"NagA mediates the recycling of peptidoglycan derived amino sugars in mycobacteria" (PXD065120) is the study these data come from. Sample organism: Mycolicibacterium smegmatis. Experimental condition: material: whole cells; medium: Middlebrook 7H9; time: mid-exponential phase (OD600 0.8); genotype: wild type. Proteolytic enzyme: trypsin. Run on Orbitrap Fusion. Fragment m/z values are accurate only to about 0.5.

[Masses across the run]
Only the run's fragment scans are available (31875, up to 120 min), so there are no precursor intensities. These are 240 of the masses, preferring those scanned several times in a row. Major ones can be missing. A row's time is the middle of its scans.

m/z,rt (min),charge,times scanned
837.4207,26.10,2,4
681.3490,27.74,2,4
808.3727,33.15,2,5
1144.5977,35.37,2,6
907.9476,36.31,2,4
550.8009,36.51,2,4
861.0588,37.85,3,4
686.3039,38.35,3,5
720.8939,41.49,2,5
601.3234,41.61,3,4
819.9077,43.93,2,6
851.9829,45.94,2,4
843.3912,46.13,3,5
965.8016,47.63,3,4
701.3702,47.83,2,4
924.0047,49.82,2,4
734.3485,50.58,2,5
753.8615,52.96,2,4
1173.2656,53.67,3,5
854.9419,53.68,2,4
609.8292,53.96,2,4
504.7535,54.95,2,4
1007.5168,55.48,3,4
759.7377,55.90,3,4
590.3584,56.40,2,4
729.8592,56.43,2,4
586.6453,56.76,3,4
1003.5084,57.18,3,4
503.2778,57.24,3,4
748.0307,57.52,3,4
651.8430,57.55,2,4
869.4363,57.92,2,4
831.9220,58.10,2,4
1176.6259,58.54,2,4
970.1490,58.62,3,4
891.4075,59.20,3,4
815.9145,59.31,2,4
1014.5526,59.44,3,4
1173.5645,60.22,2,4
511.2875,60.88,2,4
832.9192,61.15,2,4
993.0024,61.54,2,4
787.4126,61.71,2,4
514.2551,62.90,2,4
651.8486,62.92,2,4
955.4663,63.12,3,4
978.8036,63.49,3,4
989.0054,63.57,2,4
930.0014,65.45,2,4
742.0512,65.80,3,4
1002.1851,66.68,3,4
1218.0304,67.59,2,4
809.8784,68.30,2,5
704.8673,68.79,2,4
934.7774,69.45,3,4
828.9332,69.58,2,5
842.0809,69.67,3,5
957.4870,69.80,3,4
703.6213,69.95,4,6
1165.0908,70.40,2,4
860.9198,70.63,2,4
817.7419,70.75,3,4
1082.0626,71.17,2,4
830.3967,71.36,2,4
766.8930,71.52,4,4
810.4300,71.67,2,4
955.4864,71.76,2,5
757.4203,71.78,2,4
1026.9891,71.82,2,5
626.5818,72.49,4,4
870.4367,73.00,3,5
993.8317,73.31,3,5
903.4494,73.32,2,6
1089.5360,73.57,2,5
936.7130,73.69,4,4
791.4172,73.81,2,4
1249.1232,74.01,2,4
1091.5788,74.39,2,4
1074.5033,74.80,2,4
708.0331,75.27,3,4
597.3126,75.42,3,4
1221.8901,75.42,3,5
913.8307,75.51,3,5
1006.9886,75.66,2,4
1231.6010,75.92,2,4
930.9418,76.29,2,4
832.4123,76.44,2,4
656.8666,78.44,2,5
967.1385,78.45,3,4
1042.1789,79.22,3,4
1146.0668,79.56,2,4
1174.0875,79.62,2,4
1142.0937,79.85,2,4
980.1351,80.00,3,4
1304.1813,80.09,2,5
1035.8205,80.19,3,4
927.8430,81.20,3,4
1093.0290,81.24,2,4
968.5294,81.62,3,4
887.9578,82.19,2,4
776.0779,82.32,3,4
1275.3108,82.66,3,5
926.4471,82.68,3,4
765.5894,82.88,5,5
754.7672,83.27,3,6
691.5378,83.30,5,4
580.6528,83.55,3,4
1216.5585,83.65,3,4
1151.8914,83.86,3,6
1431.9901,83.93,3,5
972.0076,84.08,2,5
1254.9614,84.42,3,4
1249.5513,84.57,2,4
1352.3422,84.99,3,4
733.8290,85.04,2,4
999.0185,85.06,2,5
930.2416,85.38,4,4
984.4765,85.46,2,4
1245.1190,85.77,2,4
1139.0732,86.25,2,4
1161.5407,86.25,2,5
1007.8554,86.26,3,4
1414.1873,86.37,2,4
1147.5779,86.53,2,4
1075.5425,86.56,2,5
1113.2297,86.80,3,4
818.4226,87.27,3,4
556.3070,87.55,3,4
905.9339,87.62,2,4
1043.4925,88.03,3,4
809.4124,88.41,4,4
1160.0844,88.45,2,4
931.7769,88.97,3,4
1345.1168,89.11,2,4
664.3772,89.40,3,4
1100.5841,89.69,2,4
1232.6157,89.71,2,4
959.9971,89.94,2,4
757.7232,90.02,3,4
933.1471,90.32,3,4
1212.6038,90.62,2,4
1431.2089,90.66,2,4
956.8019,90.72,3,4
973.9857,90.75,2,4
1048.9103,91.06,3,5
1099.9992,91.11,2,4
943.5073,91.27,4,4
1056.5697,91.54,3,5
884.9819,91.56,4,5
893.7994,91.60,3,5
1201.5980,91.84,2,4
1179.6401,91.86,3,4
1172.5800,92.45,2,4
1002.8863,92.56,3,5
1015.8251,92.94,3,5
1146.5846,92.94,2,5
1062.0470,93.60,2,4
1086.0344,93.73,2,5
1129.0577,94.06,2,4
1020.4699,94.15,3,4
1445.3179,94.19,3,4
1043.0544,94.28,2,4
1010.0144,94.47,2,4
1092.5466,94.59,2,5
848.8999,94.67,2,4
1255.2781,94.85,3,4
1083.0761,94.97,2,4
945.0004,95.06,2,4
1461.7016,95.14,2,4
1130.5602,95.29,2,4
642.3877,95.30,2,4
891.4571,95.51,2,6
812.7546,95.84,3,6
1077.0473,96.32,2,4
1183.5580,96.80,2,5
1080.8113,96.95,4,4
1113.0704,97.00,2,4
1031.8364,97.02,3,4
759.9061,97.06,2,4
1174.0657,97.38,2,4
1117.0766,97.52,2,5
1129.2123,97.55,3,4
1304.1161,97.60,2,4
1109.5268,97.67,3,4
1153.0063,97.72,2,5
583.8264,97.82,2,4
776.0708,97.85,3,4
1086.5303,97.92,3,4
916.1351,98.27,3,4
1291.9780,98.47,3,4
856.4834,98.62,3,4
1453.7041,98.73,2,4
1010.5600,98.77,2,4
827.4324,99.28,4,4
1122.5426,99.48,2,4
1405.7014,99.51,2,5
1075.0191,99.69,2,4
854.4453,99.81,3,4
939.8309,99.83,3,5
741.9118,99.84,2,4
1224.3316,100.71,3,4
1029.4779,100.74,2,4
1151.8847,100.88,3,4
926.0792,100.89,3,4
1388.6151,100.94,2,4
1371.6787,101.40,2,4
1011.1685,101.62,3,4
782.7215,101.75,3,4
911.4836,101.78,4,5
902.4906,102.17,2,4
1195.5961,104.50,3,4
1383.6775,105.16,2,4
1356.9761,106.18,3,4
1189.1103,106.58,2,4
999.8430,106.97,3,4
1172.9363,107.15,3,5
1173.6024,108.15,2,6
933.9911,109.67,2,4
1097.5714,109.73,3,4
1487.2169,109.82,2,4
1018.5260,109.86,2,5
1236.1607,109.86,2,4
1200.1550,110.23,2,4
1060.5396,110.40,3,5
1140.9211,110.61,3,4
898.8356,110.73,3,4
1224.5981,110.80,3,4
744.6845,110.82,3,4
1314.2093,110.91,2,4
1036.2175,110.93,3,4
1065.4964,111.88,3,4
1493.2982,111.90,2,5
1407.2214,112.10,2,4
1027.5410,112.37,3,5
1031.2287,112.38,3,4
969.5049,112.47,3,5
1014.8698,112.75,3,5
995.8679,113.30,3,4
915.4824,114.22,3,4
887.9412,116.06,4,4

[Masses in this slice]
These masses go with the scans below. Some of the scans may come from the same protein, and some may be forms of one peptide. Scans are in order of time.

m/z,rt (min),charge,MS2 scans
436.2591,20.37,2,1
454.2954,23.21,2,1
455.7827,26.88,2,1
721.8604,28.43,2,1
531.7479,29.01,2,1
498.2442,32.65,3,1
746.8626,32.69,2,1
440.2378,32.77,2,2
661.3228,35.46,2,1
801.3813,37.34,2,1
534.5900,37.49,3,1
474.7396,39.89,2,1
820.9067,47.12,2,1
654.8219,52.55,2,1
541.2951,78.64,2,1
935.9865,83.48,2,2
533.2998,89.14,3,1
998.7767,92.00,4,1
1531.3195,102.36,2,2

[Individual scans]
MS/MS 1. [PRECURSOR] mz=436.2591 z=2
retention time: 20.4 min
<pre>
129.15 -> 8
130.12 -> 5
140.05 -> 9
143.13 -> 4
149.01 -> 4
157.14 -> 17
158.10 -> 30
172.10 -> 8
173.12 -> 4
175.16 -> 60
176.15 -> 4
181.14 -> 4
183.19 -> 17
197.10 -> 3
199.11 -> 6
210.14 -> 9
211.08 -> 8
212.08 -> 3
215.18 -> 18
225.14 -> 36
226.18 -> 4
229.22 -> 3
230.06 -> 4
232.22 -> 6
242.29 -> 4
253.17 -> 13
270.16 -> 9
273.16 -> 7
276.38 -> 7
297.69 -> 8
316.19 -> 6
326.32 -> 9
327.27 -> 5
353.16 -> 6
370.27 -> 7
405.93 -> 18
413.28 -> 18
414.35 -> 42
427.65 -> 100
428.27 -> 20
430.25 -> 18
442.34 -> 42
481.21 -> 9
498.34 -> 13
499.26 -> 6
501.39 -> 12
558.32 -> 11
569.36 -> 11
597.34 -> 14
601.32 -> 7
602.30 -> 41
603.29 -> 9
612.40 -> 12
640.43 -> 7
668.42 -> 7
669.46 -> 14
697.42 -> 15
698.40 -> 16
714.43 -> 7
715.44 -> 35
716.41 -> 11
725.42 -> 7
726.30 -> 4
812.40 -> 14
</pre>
Possible identities:
1. RLTAPTGR, probability 0.99
Protein: HAD-superfamily hydrolase subfamily IA, variant 3 (MSMEI_1046, I7G2Y9)
Labelled peaks: 129.15 (a1), 157.14 (y1-H2O), 158.10 (y1-NH3), 175.16 (y1), 215.18 (y2-NH3), 232.22 (y2), 253.17 (b2-NH3), 270.16 (b2), 316.19 (y3-NH3), 353.16 (b3-H2O), 413.28 (y4-NH3), 427.65 (precursor-H2O^2), 430.25 (y4), 442.34 (b4), 501.39 (y5), 602.30 (y6), 603.29 (y6 M+1), 612.40 (a6), 640.43 (b6), 669.46 (a7), 697.42 (b7), 698.40 (y7-NH3), 715.44 (y7), 716.41 (y7 M+1)

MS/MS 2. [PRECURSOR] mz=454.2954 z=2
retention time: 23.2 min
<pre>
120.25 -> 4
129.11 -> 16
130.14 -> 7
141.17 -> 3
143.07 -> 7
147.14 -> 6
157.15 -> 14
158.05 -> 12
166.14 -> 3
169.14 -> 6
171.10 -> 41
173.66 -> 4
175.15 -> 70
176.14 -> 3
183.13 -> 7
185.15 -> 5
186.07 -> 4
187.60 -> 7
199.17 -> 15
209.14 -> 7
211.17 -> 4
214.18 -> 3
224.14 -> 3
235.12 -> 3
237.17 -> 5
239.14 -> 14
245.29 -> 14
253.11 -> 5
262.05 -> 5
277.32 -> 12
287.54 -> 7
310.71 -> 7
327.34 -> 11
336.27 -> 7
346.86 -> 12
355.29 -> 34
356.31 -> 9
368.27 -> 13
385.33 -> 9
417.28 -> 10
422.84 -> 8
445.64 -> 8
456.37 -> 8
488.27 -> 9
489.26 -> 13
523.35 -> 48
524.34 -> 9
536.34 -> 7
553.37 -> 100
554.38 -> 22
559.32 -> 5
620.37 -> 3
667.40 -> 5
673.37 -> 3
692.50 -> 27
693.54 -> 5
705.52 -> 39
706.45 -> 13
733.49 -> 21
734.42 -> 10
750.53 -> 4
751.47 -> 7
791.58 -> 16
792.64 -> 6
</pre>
Possible identities:
1. VVRPAPLR, probability 0.99
Protein: GntR-family transcriptional regulator (MSMEI_0163, I7G2L2)
Labelled peaks: 157.15 (y1-H2O), 171.10 (a2), 175.15 (y1), 199.17 (b2), 277.32 (y5^2), 327.34 (a3), 355.29 (b3), 356.31 (b3 M+1), 368.27 (y3-NH3), 385.33 (y3), 445.64 (precursor-H2O^2), 456.37 (y4), 523.35 (b5), 524.34 (b5 M+1), 536.34 (y5-NH3), 553.37 (y5), 554.38 (y5 M+1), 620.37 (b6), 692.50 (y6-NH3), 693.54 (y6-NH3 M+1), 705.52 (a7), 733.49 (b7), 734.42 (b7 M+1), 791.58 (y7-NH3), 792.64 (y7-NH3 M+1)

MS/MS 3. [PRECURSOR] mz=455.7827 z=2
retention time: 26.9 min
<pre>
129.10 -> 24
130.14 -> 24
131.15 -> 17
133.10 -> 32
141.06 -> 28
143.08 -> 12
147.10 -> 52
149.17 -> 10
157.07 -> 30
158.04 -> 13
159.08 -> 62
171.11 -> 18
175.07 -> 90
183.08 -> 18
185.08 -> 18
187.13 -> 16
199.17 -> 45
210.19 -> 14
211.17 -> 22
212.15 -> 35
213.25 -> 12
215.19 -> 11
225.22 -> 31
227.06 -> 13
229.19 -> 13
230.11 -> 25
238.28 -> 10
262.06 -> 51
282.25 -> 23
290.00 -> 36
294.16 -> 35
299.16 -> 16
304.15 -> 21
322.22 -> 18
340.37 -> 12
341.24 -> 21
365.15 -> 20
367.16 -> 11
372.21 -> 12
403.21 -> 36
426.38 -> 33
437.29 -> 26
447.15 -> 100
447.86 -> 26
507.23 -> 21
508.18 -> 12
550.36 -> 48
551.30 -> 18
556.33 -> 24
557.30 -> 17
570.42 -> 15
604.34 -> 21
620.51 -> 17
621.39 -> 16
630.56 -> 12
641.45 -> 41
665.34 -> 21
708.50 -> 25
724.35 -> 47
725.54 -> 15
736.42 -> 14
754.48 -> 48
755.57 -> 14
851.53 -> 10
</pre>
Possible identities:
1. RLALPNAR, probability 0.99
Protein: ATP-dependent Clp protease proteolytic subunit (clpP, I7GDX1)
Labelled peaks: 129.10 (a1), 157.07 (y1-H2O), 175.07 (y1), 229.19 (y2-NH3 or y4^2), 341.24 (b3), 437.29 (b4-NH3), 447.15 (precursor-H2O^2), 570.42 (y5), 641.45 (y6), 665.34 (b6), 736.42 (b7), 754.48 (y7), 755.57 (y7 M+1)

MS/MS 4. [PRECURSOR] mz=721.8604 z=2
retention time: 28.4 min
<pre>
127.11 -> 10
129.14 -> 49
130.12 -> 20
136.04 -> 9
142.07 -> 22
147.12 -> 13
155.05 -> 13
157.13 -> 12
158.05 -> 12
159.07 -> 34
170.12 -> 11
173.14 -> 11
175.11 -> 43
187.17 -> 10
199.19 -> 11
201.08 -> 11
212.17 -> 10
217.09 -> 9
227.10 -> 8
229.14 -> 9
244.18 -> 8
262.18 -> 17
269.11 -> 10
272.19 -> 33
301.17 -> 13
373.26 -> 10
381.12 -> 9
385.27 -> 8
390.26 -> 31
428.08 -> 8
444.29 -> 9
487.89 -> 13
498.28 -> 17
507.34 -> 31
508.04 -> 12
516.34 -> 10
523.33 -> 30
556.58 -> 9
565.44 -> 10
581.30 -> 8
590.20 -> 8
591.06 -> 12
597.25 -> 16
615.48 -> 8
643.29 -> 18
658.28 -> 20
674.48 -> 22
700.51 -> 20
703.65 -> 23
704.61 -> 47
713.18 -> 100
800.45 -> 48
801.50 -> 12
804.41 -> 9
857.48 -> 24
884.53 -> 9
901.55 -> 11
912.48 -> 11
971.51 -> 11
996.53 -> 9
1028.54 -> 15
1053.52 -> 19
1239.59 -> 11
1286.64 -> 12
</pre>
Possible identities:
1. WGGEGRPLAETGGR, probability 0.99
Protein: Xanthine dehydrogenase (MSMEG_0743, A0QQG1)
Labelled peaks: 157.13 (y1-H2O), 175.11 (y1), 244.18 (b2), 272.19 (y3-NH3), 301.17 (b3), 390.26 (y4), 507.34 (y10^2), 590.20 (y6), 643.29 (b6), 713.18 (precursor-H2O^2), 800.45 (y8), 801.50 (y8 M+1), 996.53 (y10-NH3), 1053.52 (b10), 1239.59 (y13-NH3)

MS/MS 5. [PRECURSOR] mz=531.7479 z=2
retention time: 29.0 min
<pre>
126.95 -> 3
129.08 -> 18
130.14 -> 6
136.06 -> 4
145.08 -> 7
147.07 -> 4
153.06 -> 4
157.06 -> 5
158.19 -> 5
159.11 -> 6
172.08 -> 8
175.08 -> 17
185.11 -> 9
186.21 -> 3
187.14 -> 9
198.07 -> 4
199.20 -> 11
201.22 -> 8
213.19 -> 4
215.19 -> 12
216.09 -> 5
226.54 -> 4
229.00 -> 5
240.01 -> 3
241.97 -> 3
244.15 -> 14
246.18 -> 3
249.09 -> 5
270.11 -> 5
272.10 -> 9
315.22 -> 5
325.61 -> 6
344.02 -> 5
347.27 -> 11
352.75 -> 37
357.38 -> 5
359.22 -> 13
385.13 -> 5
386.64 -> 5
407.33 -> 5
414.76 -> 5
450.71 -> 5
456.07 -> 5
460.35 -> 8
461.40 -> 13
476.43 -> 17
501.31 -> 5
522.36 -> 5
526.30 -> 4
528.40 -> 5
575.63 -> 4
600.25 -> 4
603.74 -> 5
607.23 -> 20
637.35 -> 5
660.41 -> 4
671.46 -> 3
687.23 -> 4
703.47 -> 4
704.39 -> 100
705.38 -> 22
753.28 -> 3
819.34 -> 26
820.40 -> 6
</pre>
Possible identities:
1. SGVDPMETAR, probability 0.99
Protein: ESX-1 secretion-associated protein EspK (MSMEG_0071, A0QNK1)
Labelled peaks: 145.08 (b2), 175.08 (y1), 244.15 (b3), 246.18 (y2), 347.27 (y3), 352.75 (y6^2), 359.22 (b4), 476.43 (y4), 607.23 (y5), 704.39 (y6), 705.38 (y6 M+1), 819.34 (y7), 820.40 (y7 M+1)

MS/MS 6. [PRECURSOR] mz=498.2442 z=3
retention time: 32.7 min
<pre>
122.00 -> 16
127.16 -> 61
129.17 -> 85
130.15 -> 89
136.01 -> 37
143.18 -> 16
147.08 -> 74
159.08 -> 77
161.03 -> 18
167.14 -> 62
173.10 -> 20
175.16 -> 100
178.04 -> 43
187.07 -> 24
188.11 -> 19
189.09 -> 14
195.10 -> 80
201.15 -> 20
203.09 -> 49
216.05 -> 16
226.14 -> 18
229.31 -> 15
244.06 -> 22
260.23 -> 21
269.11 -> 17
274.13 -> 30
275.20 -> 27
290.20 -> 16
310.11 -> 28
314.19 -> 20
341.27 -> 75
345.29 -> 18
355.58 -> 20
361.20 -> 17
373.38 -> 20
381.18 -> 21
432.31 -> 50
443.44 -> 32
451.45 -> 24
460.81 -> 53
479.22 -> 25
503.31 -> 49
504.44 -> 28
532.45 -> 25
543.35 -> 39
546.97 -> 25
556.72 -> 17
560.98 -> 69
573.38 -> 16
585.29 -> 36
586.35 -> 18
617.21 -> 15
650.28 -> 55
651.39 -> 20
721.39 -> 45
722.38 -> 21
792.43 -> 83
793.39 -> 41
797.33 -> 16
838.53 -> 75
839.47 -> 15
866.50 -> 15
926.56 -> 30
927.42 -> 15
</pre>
Possible identities:
1. GHDAWSEHAELIK, probability 0.99
Protein: GntR-family transcriptional regulator (MSMEI_0163, I7G2L2)
Labelled peaks: 129.17 (y1-H2O), 147.08 (y1), 159.08 (W immonium), 167.14 (a2), 195.10 (b2), 260.23 (y2), 310.11 (b3), 355.58 (y6^2), 373.38 (y3), 381.18 (b4), 460.81 (b8^2), 556.72 (y9^2), 560.98 (b10^2), 573.38 (y5), 617.21 (b11^2), 650.28 (y11^2), 926.56 (y8), 927.42 (y8 M+1)

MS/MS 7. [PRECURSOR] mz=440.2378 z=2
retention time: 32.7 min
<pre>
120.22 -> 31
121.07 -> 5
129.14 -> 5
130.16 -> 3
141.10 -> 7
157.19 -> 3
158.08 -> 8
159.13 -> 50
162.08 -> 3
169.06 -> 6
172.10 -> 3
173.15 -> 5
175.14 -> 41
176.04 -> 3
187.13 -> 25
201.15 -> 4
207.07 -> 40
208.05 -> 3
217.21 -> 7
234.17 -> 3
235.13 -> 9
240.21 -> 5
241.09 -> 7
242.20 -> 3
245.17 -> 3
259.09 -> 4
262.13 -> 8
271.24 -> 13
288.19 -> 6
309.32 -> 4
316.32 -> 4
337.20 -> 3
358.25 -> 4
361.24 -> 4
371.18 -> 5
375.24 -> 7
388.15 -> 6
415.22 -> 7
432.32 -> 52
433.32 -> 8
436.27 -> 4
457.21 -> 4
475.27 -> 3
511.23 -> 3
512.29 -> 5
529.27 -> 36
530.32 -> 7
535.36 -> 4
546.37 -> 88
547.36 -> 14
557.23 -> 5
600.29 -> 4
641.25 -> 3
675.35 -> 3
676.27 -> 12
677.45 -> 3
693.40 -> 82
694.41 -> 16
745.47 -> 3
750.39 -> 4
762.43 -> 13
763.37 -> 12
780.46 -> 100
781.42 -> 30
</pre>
Possible identities:
1. VSFNGSIR, probability 0.99
Protein: YCII-related protein (MSMEI_1008, I7G7V1)
Labelled peaks: 120.22 (F immonium), 157.19 (y1-H2O), 158.08 (y1-NH3), 159.13 (a2), 169.06 (b2-H2O), 175.14 (y1), 187.13 (b2), 271.24 (y2-NH3), 288.19 (y2), 358.25 (y3-NH3), 375.24 (y3), 415.22 (y4-NH3), 432.32 (y4), 433.32 (y4 M+1), 529.27 (y5-NH3), 530.32 (y5-NH3 M+1), 546.37 (y5), 547.36 (y5 M+1), 675.35 (y6-H2O), 693.40 (y6), 694.41 (y6 M+1), 762.43 (y7-H2O), 780.46 (y7), 781.42 (y7 M+1)

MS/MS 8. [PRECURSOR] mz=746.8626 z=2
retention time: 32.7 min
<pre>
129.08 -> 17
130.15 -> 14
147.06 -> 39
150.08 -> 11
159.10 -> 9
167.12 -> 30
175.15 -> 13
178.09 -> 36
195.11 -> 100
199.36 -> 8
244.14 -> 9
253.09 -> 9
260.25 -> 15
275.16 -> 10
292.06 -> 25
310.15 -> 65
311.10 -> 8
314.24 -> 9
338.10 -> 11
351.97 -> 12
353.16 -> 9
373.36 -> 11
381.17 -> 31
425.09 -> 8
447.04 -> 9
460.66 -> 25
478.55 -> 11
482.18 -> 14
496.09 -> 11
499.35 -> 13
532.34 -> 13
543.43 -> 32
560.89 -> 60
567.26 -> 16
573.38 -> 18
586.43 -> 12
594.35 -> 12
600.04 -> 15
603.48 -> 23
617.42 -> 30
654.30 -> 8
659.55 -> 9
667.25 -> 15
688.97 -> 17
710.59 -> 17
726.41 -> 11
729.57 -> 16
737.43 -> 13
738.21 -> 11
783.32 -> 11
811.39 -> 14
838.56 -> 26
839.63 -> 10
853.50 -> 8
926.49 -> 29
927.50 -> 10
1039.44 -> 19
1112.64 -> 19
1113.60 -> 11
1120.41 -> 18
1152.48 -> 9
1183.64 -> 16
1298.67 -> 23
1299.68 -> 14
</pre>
The same neutral mass as scan 6, at another charge and at about the same time. Shared peaks include scan 6's b4, b10^2, b11^2, y1, y2, y3, y5 and y8.
Possible identities:
1. GHDAWSEHAELIK, probability 0.99
Protein: GntR-family transcriptional regulator (MSMEI_0163, I7G2L2)
Labelled peaks: 129.08 (y1-H2O), 147.06 (y1), 159.10 (W immonium), 167.12 (a2), 195.11 (b2), 260.25 (y2), 292.06 (b3-H2O), 310.15 (b3), 373.36 (y3), 381.17 (b4), 560.89 (b10^2), 567.26 (b5), 573.38 (y5), 617.42 (b11^2), 654.30 (b6), 710.59 (y6), 783.32 (b7), 926.49 (y8), 927.50 (y8 M+1), 1112.64 (y9), 1113.60 (y9 M+1), 1120.41 (b10), 1183.64 (y10), 1298.67 (y11), 1299.68 (y11 M+1)

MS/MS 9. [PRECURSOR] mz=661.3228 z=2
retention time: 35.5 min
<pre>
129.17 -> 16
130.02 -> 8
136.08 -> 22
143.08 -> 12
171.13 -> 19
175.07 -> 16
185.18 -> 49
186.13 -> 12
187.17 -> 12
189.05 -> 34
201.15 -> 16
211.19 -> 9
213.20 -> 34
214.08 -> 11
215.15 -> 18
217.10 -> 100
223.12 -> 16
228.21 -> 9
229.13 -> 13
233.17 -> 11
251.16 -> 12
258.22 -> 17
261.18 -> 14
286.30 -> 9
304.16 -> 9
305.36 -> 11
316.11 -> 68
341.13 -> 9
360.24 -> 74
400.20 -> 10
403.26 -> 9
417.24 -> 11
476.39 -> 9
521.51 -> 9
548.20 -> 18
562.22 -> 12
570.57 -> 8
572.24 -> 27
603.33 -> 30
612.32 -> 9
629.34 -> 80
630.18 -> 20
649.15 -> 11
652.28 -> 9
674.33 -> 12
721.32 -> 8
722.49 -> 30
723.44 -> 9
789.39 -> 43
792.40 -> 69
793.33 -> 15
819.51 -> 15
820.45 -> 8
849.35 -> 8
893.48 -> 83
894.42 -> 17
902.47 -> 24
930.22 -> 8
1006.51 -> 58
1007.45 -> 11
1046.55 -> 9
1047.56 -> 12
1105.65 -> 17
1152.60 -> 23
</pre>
Possible identities:
1. SEVLTYGPDGQR, probability 0.99
Protein: Xanthine dehydrogenase (MSMEG_0743, A0QQG1)
Labelled peaks: 136.08 (Y immonium), 175.07 (y1), 189.05 (a2), 217.10 (b2), 316.11 (b3), 360.24 (y3), 572.24 (y5), 612.32 (y6-NH3), 629.34 (y6), 630.18 (y6 M+1), 652.28 (precursor-H2O^2), 792.40 (y7), 793.33 (y7 M+1), 819.51 (a8), 893.48 (y8), 894.42 (y8 M+1), 1006.51 (y9), 1007.45 (y9 M+1), 1105.65 (y10)

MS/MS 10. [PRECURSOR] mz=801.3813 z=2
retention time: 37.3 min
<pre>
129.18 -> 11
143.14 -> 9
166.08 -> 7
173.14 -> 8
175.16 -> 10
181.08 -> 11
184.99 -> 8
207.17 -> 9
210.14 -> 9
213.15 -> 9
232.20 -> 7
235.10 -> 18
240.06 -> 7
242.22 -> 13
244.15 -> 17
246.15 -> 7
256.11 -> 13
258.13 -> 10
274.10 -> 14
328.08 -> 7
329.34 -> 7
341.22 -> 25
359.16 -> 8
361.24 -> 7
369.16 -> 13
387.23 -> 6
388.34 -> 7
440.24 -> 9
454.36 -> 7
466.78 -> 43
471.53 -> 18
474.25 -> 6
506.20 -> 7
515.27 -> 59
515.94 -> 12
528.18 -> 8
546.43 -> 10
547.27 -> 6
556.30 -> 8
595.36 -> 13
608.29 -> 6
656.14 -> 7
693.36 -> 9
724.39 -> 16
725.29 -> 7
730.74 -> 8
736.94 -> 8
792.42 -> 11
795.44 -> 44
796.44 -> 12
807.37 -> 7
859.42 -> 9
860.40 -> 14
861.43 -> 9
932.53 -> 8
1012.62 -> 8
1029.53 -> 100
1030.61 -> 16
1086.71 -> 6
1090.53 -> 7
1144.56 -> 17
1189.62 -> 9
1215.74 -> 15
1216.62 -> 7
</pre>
Possible identities:
1. ESGLADPHAESLYGR, probability 0.99
Protein: HAD-superfamily hydrolase subfamily IA, variant 3 (MSMEI_1046, I7G2Y9)
Labelled peaks: 175.16 (y1), 232.20 (y2), 246.15 (a3), 256.11 (b3-H2O), 274.10 (b3), 359.16 (a4), 369.16 (b4-H2O), 387.23 (b4), 440.24 (b5-H2O), 466.78 (y8^2), 515.27 (y9^2), 556.30 (b6-NH3), 595.36 (y5), 608.29 (y11^2), 693.36 (y13^2), 724.39 (y6), 725.29 (y6 M+1), 736.94 (y14^2), 792.42 (precursor-H2O^2), 795.44 (y7), 796.44 (y7 M+1), 807.37 (b8), 860.40 (b9-H2O), 861.43 (b9-H2O M+1), 932.53 (y8), 1029.53 (y9), 1030.61 (y9 M+1), 1144.56 (y10), 1189.62 (b12-H2O), 1215.74 (y11), 1216.62 (y11 M+1)

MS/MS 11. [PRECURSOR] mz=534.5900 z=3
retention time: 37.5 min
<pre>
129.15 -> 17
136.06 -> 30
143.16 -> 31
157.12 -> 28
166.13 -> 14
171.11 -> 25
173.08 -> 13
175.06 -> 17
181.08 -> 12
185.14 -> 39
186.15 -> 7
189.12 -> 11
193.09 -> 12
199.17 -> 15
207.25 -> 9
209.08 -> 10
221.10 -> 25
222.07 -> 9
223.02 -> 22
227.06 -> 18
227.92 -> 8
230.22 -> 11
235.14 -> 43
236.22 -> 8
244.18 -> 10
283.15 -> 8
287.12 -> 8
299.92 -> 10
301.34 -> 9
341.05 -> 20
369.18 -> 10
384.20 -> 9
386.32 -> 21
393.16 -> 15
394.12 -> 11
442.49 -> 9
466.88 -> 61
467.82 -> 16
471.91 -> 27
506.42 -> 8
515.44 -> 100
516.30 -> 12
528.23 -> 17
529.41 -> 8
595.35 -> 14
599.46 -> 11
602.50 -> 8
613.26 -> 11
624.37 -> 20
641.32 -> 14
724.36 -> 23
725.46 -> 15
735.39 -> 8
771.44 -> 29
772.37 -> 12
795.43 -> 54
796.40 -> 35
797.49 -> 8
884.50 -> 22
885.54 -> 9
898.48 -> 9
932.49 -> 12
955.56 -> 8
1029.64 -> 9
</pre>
The same neutral mass as scan 10, at another charge and at about the same time. The peaks in common include that scan's y1, y5, y6, y7, y8, y8^2, y9 and y9^2.
Possible identities:
1. ESGLADPHAESLYGR, probability 0.90
Protein: HAD-superfamily hydrolase subfamily IA, variant 3 (MSMEI_1046, I7G2Y9)
Labelled peaks: 136.06 (Y immonium), 157.12 (y1-H2O), 175.06 (y1), 189.12 (a2), 199.17 (b2-H2O), 287.12 (b6^2), 369.18 (b4-H2O), 466.88 (y8^2), 515.44 (y9^2), 595.35 (y5), 724.36 (y6), 795.43 (y7), 796.40 (y7 M+1), 932.49 (y8), 1029.64 (y9)

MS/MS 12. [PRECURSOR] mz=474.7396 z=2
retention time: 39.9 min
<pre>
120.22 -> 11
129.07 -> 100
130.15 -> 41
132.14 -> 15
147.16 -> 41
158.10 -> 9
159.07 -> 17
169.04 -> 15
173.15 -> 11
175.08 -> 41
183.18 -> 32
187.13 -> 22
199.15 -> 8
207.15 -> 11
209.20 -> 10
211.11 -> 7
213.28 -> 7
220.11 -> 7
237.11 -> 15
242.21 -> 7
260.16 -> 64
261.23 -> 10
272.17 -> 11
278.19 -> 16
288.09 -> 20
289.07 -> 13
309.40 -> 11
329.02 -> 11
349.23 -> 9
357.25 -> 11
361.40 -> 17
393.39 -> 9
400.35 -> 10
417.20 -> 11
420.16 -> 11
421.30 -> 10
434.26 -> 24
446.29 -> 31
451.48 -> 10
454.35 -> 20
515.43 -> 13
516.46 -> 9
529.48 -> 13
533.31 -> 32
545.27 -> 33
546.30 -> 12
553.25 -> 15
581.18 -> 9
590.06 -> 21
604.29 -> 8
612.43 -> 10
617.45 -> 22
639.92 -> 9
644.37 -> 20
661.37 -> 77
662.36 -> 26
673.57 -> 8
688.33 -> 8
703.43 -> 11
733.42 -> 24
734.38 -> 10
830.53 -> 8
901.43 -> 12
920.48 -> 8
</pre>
Possible identities:
1. TWQVGAMR, probability 0.75
2. none of these, probability 0.25
Labelled peaks: 158.10 (y1-NH3), 159.07 (W immonium), 175.08 (y1), 260.16 (a2), 288.09 (b2), 417.20 (y4-NH3), 434.26 (y4), 533.31 (y5), 644.37 (y6-NH3), 661.37 (y6), 662.36 (y6 M+1)

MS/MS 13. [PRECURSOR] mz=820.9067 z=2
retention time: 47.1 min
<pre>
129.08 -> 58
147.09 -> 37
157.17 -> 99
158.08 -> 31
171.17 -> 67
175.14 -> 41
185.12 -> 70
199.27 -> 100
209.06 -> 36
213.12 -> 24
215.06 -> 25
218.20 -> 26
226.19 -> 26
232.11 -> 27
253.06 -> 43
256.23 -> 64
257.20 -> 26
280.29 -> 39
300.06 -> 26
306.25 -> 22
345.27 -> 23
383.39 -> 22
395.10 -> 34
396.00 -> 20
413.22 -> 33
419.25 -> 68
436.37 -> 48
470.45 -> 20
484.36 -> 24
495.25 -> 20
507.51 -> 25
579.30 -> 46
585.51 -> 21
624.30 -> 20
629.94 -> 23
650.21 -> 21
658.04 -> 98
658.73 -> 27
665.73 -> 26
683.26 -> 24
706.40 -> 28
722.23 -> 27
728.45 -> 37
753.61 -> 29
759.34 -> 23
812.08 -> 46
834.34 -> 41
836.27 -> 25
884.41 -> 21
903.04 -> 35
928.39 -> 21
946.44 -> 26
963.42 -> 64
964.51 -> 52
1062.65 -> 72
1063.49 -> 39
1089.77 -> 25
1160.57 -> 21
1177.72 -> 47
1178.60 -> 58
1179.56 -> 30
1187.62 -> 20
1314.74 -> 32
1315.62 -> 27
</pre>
Possible identities:
1. AIAAHDVEQATDIMR, probability 0.99
Protein: GntR-family transcriptional regulator (MSMEI_0163, I7G2L2)
Labelled peaks: 157.17 (a2), 175.14 (y1), 185.12 (b2), 256.23 (b3), 306.25 (y2), 419.25 (y3), 579.30 (b6), 658.04 (y11^2), 706.40 (y6), 812.08 (precursor-H2O^2), 834.34 (y7), 946.44 (y8-NH3), 963.42 (y8), 1062.65 (y9), 1063.49 (y9 M+1), 1160.57 (y10-NH3), 1177.72 (y10), 1314.74 (y11), 1315.62 (y11 M+1)

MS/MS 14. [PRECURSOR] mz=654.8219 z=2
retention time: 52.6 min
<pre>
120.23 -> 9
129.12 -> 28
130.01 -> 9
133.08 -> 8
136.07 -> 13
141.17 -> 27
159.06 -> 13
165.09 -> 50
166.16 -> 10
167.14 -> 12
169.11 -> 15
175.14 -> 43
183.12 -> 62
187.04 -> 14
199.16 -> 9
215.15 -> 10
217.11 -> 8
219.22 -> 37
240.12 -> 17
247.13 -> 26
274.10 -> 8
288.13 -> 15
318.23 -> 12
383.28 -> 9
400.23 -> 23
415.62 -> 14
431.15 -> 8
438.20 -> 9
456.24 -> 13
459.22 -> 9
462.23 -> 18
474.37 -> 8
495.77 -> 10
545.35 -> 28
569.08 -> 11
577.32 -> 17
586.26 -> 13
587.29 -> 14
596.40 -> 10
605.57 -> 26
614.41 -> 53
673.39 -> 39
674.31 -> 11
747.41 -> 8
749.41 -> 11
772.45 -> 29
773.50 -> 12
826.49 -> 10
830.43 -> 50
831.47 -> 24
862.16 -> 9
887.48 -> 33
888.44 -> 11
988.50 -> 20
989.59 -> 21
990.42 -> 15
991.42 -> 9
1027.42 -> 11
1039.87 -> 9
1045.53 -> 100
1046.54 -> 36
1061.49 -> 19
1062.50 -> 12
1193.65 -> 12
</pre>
Possible identities:
1. FVAC[Carbamidomethyl]PFGEPGAR picked at isotope +1, probability 0.80
2. VFTMDTEPGRR, probability 0.15
The fragments do not clearly separate these candidates.
Protein: Linear gramicidin synthetase subunit D (mps2, Q3L891), if the peptide is right
Labelled peaks for the first candidate: 175.14 (y1), 219.22 (a2), 247.13 (b2), 318.23 (b3), 400.23 (y4), 495.77 (y9^2), 586.26 (y6), 830.43 (y8), 831.47 (y8 M+1), 990.42 (y9), 991.42 (y9 M+1), 1061.49 (y10)

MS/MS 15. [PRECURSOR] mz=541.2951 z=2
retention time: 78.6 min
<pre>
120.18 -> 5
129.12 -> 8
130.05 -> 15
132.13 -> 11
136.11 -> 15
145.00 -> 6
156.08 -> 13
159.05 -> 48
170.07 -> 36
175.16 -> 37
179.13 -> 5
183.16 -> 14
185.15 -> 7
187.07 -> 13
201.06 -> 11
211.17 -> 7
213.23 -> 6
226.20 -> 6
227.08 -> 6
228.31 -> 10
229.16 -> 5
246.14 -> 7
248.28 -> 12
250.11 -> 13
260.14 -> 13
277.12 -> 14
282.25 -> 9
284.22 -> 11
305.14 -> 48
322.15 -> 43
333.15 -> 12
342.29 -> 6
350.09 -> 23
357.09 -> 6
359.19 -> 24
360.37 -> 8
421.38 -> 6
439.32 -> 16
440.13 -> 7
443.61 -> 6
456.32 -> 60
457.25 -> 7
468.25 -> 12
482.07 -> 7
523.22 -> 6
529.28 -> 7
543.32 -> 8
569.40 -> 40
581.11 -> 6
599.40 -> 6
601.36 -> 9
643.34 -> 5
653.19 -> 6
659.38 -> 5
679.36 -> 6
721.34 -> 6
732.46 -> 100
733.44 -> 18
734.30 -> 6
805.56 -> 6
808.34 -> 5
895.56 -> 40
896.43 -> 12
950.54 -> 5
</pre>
Possible identities:
1. WYYLPIAR, probability 0.99
Protein: GntR-family transcriptional regulator (MSMEI_0163, I7G2L2)
Labelled peaks: 136.11 (Y immonium), 175.16 (y1), 246.14 (y2), 322.15 (a2), 333.15 (b2-NH3), 342.29 (y3-NH3), 350.09 (b2), 359.19 (y3), 360.37 (y3 M+1), 439.32 (y4-NH3), 456.32 (y4), 457.25 (y4 M+1), 569.40 (y5), 732.46 (y6), 733.44 (y6 M+1), 895.56 (y7), 896.43 (y7 M+1)

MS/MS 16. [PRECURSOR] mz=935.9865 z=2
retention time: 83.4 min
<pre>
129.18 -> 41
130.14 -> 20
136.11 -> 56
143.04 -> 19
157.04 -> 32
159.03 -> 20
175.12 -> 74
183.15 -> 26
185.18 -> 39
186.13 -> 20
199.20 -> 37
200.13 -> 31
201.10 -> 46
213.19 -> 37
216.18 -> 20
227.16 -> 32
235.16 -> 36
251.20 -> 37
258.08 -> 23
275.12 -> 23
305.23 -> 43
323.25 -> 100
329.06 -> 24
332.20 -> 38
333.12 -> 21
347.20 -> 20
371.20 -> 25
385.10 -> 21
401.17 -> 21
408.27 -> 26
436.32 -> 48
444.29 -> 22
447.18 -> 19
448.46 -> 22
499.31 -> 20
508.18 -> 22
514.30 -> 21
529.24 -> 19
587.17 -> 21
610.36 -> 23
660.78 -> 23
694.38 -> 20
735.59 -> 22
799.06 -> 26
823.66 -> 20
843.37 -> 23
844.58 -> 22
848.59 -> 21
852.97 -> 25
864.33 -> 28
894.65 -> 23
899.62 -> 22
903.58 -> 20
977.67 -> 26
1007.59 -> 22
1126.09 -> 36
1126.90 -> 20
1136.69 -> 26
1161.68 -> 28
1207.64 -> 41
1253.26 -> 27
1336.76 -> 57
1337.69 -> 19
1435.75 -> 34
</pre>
Possible identities:
1. GQHLVEAELAEYLGVSR, probability 0.99
Protein: GntR-family transcriptional regulator (MSMEI_0163, I7G2L2)
Labelled peaks: 136.11 (Y immonium), 175.12 (y1), 186.13 (b2), 305.23 (b3-H2O), 323.25 (b3), 401.17 (y4-NH3), 408.27 (a4), 436.32 (b4), 514.30 (y5-NH3), 694.38 (y6), 864.33 (b8), 894.65 (y8), 977.67 (b9), 1007.59 (y9), 1136.69 (y10), 1207.64 (y11), 1336.76 (y12), 1337.69 (y12 M+1), 1435.75 (y13)

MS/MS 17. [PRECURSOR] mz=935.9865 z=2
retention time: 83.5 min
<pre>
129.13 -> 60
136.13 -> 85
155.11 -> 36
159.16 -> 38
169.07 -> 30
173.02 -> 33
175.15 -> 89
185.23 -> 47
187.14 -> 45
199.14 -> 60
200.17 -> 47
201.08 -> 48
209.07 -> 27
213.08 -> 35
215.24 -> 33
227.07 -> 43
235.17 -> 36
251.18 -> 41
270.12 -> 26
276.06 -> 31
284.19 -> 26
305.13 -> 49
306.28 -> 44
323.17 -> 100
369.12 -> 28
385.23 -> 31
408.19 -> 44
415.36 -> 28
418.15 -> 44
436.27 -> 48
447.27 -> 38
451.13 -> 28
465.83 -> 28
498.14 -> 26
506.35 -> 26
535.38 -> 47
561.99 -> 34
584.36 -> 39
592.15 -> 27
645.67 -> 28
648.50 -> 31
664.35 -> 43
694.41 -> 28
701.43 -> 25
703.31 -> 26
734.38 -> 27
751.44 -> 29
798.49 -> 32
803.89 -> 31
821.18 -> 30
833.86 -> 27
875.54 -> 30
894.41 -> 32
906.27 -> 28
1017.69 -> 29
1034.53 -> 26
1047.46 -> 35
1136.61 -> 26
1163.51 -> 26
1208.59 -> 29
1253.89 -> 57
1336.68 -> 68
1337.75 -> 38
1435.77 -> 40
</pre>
The same precursor as scan 16 and at about the same time. The peaks in common include that scan's b3, b4, y1, y6, y8, y10, y12 and y13.
Possible identities:
1. GQHLVEAELAEYLGVSR, probability 0.99
Protein: GntR-family transcriptional regulator (MSMEI_0163, I7G2L2)
Labelled peaks: 136.13 (Y immonium), 169.07 (b2-NH3), 175.15 (y1), 305.13 (b3-H2O), 323.17 (b3), 418.15 (y4 or b4-H2O), 436.27 (b4), 535.38 (b5), 664.35 (b6), 694.41 (y6), 894.41 (y8), 1136.61 (y10), 1336.68 (y12), 1337.75 (y12 M+1), 1435.77 (y13)

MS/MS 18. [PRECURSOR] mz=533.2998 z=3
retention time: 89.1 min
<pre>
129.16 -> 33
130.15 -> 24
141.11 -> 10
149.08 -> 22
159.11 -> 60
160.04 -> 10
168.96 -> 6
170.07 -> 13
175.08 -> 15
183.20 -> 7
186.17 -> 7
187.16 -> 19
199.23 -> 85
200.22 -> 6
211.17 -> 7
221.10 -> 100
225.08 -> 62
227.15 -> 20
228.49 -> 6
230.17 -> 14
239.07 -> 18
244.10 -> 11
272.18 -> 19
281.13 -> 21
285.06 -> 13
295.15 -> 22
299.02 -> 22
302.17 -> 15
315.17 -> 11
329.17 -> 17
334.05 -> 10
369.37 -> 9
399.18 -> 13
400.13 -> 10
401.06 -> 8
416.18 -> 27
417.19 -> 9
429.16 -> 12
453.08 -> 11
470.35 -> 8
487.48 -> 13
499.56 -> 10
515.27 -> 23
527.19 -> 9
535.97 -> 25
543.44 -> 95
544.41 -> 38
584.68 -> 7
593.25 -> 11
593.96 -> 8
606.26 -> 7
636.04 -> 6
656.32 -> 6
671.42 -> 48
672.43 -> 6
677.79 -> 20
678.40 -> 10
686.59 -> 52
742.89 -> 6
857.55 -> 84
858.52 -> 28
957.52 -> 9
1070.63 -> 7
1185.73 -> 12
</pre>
Possible identities:
1. LLWDNVWKPLASR, probability 0.99
Protein: ESX-1 secretion-associated protein EspK (MSMEG_0071, A0QNK1)
Labelled peaks: 159.11 (W immonium), 175.08 (y1), 199.23 (a2), 227.15 (b2), 244.10 (y2-H2O), 272.18 (y5^2), 315.17 (y3-H2O), 429.16 (y7^2 or y4-NH3), 535.97 (y9^2), 543.44 (y5), 544.41 (y5 M+1), 593.25 (y10^2), 671.42 (y6), 672.43 (y6 M+1), 686.59 (y11^2), 742.89 (y12^2), 857.55 (y7), 858.52 (y7 M+1), 1070.63 (y9), 1185.73 (y10)

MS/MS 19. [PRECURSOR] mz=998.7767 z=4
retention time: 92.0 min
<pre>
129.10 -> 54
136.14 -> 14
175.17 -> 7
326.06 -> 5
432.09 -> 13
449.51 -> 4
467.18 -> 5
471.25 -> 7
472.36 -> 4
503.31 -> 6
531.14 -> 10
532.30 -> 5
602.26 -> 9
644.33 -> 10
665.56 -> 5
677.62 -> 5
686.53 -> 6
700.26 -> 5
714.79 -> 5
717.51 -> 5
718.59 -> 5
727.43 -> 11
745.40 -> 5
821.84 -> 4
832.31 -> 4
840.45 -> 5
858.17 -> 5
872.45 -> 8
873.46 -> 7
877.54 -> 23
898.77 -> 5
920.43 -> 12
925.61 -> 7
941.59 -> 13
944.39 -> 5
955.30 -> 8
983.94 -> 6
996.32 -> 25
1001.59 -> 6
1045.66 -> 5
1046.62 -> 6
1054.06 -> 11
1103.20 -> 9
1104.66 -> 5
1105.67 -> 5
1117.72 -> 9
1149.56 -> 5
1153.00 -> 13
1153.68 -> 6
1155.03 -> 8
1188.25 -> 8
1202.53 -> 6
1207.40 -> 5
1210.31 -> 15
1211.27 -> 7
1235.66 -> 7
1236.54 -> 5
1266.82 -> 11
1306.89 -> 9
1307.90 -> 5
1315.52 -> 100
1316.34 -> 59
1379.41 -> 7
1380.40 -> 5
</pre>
Possible identities:
1. M[Oxidation]FHVLTLTYLKPLDVVDQTRPAHVAWLNDEVAAGR, probability 0.98
Protein: YCII-related protein (MSMEI_1008, I7G7V1)
Labelled peaks: 136.14 (Y immonium), 175.17 (y1), 432.09 (b3), 531.14 (b4), 532.30 (b4 M+1), 602.26 (y6), 644.33 (b5), 700.26 (y7-NH3), 745.40 (b6), 840.45 (b7-H2O), 944.39 (y9), 996.32 (y18^2), 1001.59 (b17^2), 1103.20 (y20^2), 1153.00 (y21^2), 1210.31 (y22^2), 1235.66 (b10), 1236.54 (b10 M+1), 1266.82 (y23^2), 1315.52 (y24^2), 1379.41 (y25^2)

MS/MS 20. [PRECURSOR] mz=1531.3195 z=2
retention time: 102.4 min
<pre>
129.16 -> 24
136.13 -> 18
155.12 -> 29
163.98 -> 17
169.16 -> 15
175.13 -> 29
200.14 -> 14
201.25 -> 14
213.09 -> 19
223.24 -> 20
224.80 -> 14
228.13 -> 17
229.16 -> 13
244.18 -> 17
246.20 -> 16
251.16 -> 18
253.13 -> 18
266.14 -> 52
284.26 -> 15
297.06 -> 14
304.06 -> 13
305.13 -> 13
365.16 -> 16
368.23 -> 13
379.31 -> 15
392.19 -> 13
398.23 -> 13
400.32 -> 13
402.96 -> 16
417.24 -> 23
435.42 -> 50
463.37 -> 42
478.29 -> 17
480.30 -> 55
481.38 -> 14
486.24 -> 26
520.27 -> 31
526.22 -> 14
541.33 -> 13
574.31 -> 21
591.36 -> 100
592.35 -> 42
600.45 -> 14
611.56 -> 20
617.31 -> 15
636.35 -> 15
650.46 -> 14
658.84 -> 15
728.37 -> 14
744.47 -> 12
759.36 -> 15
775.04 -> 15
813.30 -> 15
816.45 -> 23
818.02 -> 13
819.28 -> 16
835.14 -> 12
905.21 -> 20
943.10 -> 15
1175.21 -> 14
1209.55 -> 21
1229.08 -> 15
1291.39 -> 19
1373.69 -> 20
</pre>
Possible identities:
1. VLIHQPALSGVIQGQFSDLEIQAAEIER, probability 0.90
Protein: ATP-dependent Clp protease proteolytic subunit (clpP, I7GDX1)
Labelled peaks: 175.13 (y1), 213.09 (b2), 304.06 (y2), 417.24 (y3), 463.37 (b4), 574.31 (b5-NH3), 591.36 (b5), 592.35 (b5 M+1), 617.31 (y5), 759.36 (b7), 816.45 (y7), 1373.69 (y12)

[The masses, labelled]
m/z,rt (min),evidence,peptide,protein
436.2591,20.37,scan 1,RLTAPTGR,"HAD-superfamily hydrolase subfamily IA, variant 3 (I7G2Y9)"
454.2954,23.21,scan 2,VVRPAPLR,GntR-family transcriptional regulator (I7G2L2)
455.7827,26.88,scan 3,RLALPNAR,clpP
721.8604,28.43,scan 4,WGGEGRPLAETGGR,Xanthine dehydrogenase (A0QQG1)
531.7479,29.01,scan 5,SGVDPMETAR,ESX-1 secretion-associated protein EspK (A0QNK1)
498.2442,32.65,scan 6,GHDAWSEHAELIK,GntR-family transcriptional regulator (I7G2L2)
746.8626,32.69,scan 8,GHDAWSEHAELIK,GntR-family transcriptional regulator (I7G2L2)
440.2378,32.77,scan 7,VSFNGSIR,YCII-related protein (I7G7V1)
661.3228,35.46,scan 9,SEVLTYGPDGQR,Xanthine dehydrogenase (A0QQG1)
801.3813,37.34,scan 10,ESGLADPHAESLYGR,"HAD-superfamily hydrolase subfamily IA, variant 3 (I7G2Y9)"
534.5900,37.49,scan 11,ESGLADPHAESLYGR,"HAD-superfamily hydrolase subfamily IA, variant 3 (I7G2Y9)"
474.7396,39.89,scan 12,TWQVGAMR (uncertain),-
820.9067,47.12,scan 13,AIAAHDVEQATDIMR,GntR-family transcriptional regulator (I7G2L2)
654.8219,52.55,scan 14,FVAC[Carbamidomethyl]PFGEPGAR picked at isotope +1 (uncertain),"mps2, if the peptide is right"
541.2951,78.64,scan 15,WYYLPIAR,GntR-family transcriptional regulator (I7G2L2)
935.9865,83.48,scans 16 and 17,GQHLVEAELAEYLGVSR,GntR-family transcriptional regulator (I7G2L2)
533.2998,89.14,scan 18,LLWDNVWKPLASR,ESX-1 secretion-associated protein EspK (A0QNK1)
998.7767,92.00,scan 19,M[Oxidation]FHVLTLTYLKPLDVVDQTRPAHVAWLNDEVAAGR,YCII-related protein (I7G7V1)
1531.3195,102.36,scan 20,VLIHQPALSGVIQGQFSDLEIQAAEIER,clpP

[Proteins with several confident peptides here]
- Scans 1, 10 and 11: 2 peptides of HAD-superfamily hydrolase subfamily IA, variant 3 (MSMEI_1046, I7G2Y9). These scans cover residues 66-73 and 105-119 of its 248 residues.
- Scans 2, 6, 8, 13, 15, 16 and 17: 5 peptides of GntR-family transcriptional regulator (MSMEI_0163, I7G2L2). These scans cover residues 79-86, 105-121, 237-244 and 247-274 of its 295 residues.
- Scans 3 and 20: 2 peptides of ATP-dependent Clp protease proteolytic subunit (clpP, I7GDX1). These scans cover residues 128-163 of its 218 residues.
- Scans 4 and 9: 2 peptides of Xanthine dehydrogenase (MSMEG_0743, A0QQG1). These scans cover residues 178-189 and 359-372 of its 386 residues.
- Scans 5 and 18: 2 peptides of ESX-1 secretion-associated protein EspK (MSMEG_0071, A0QNK1). These scans cover residues 508-517 and 683-695 of its 755 residues.
- Scans 7 and 19: 2 peptides of YCII-related protein (MSMEI_1008, I7G7V1). These scans cover residues 1-35 and 80-87 of its 91 residues.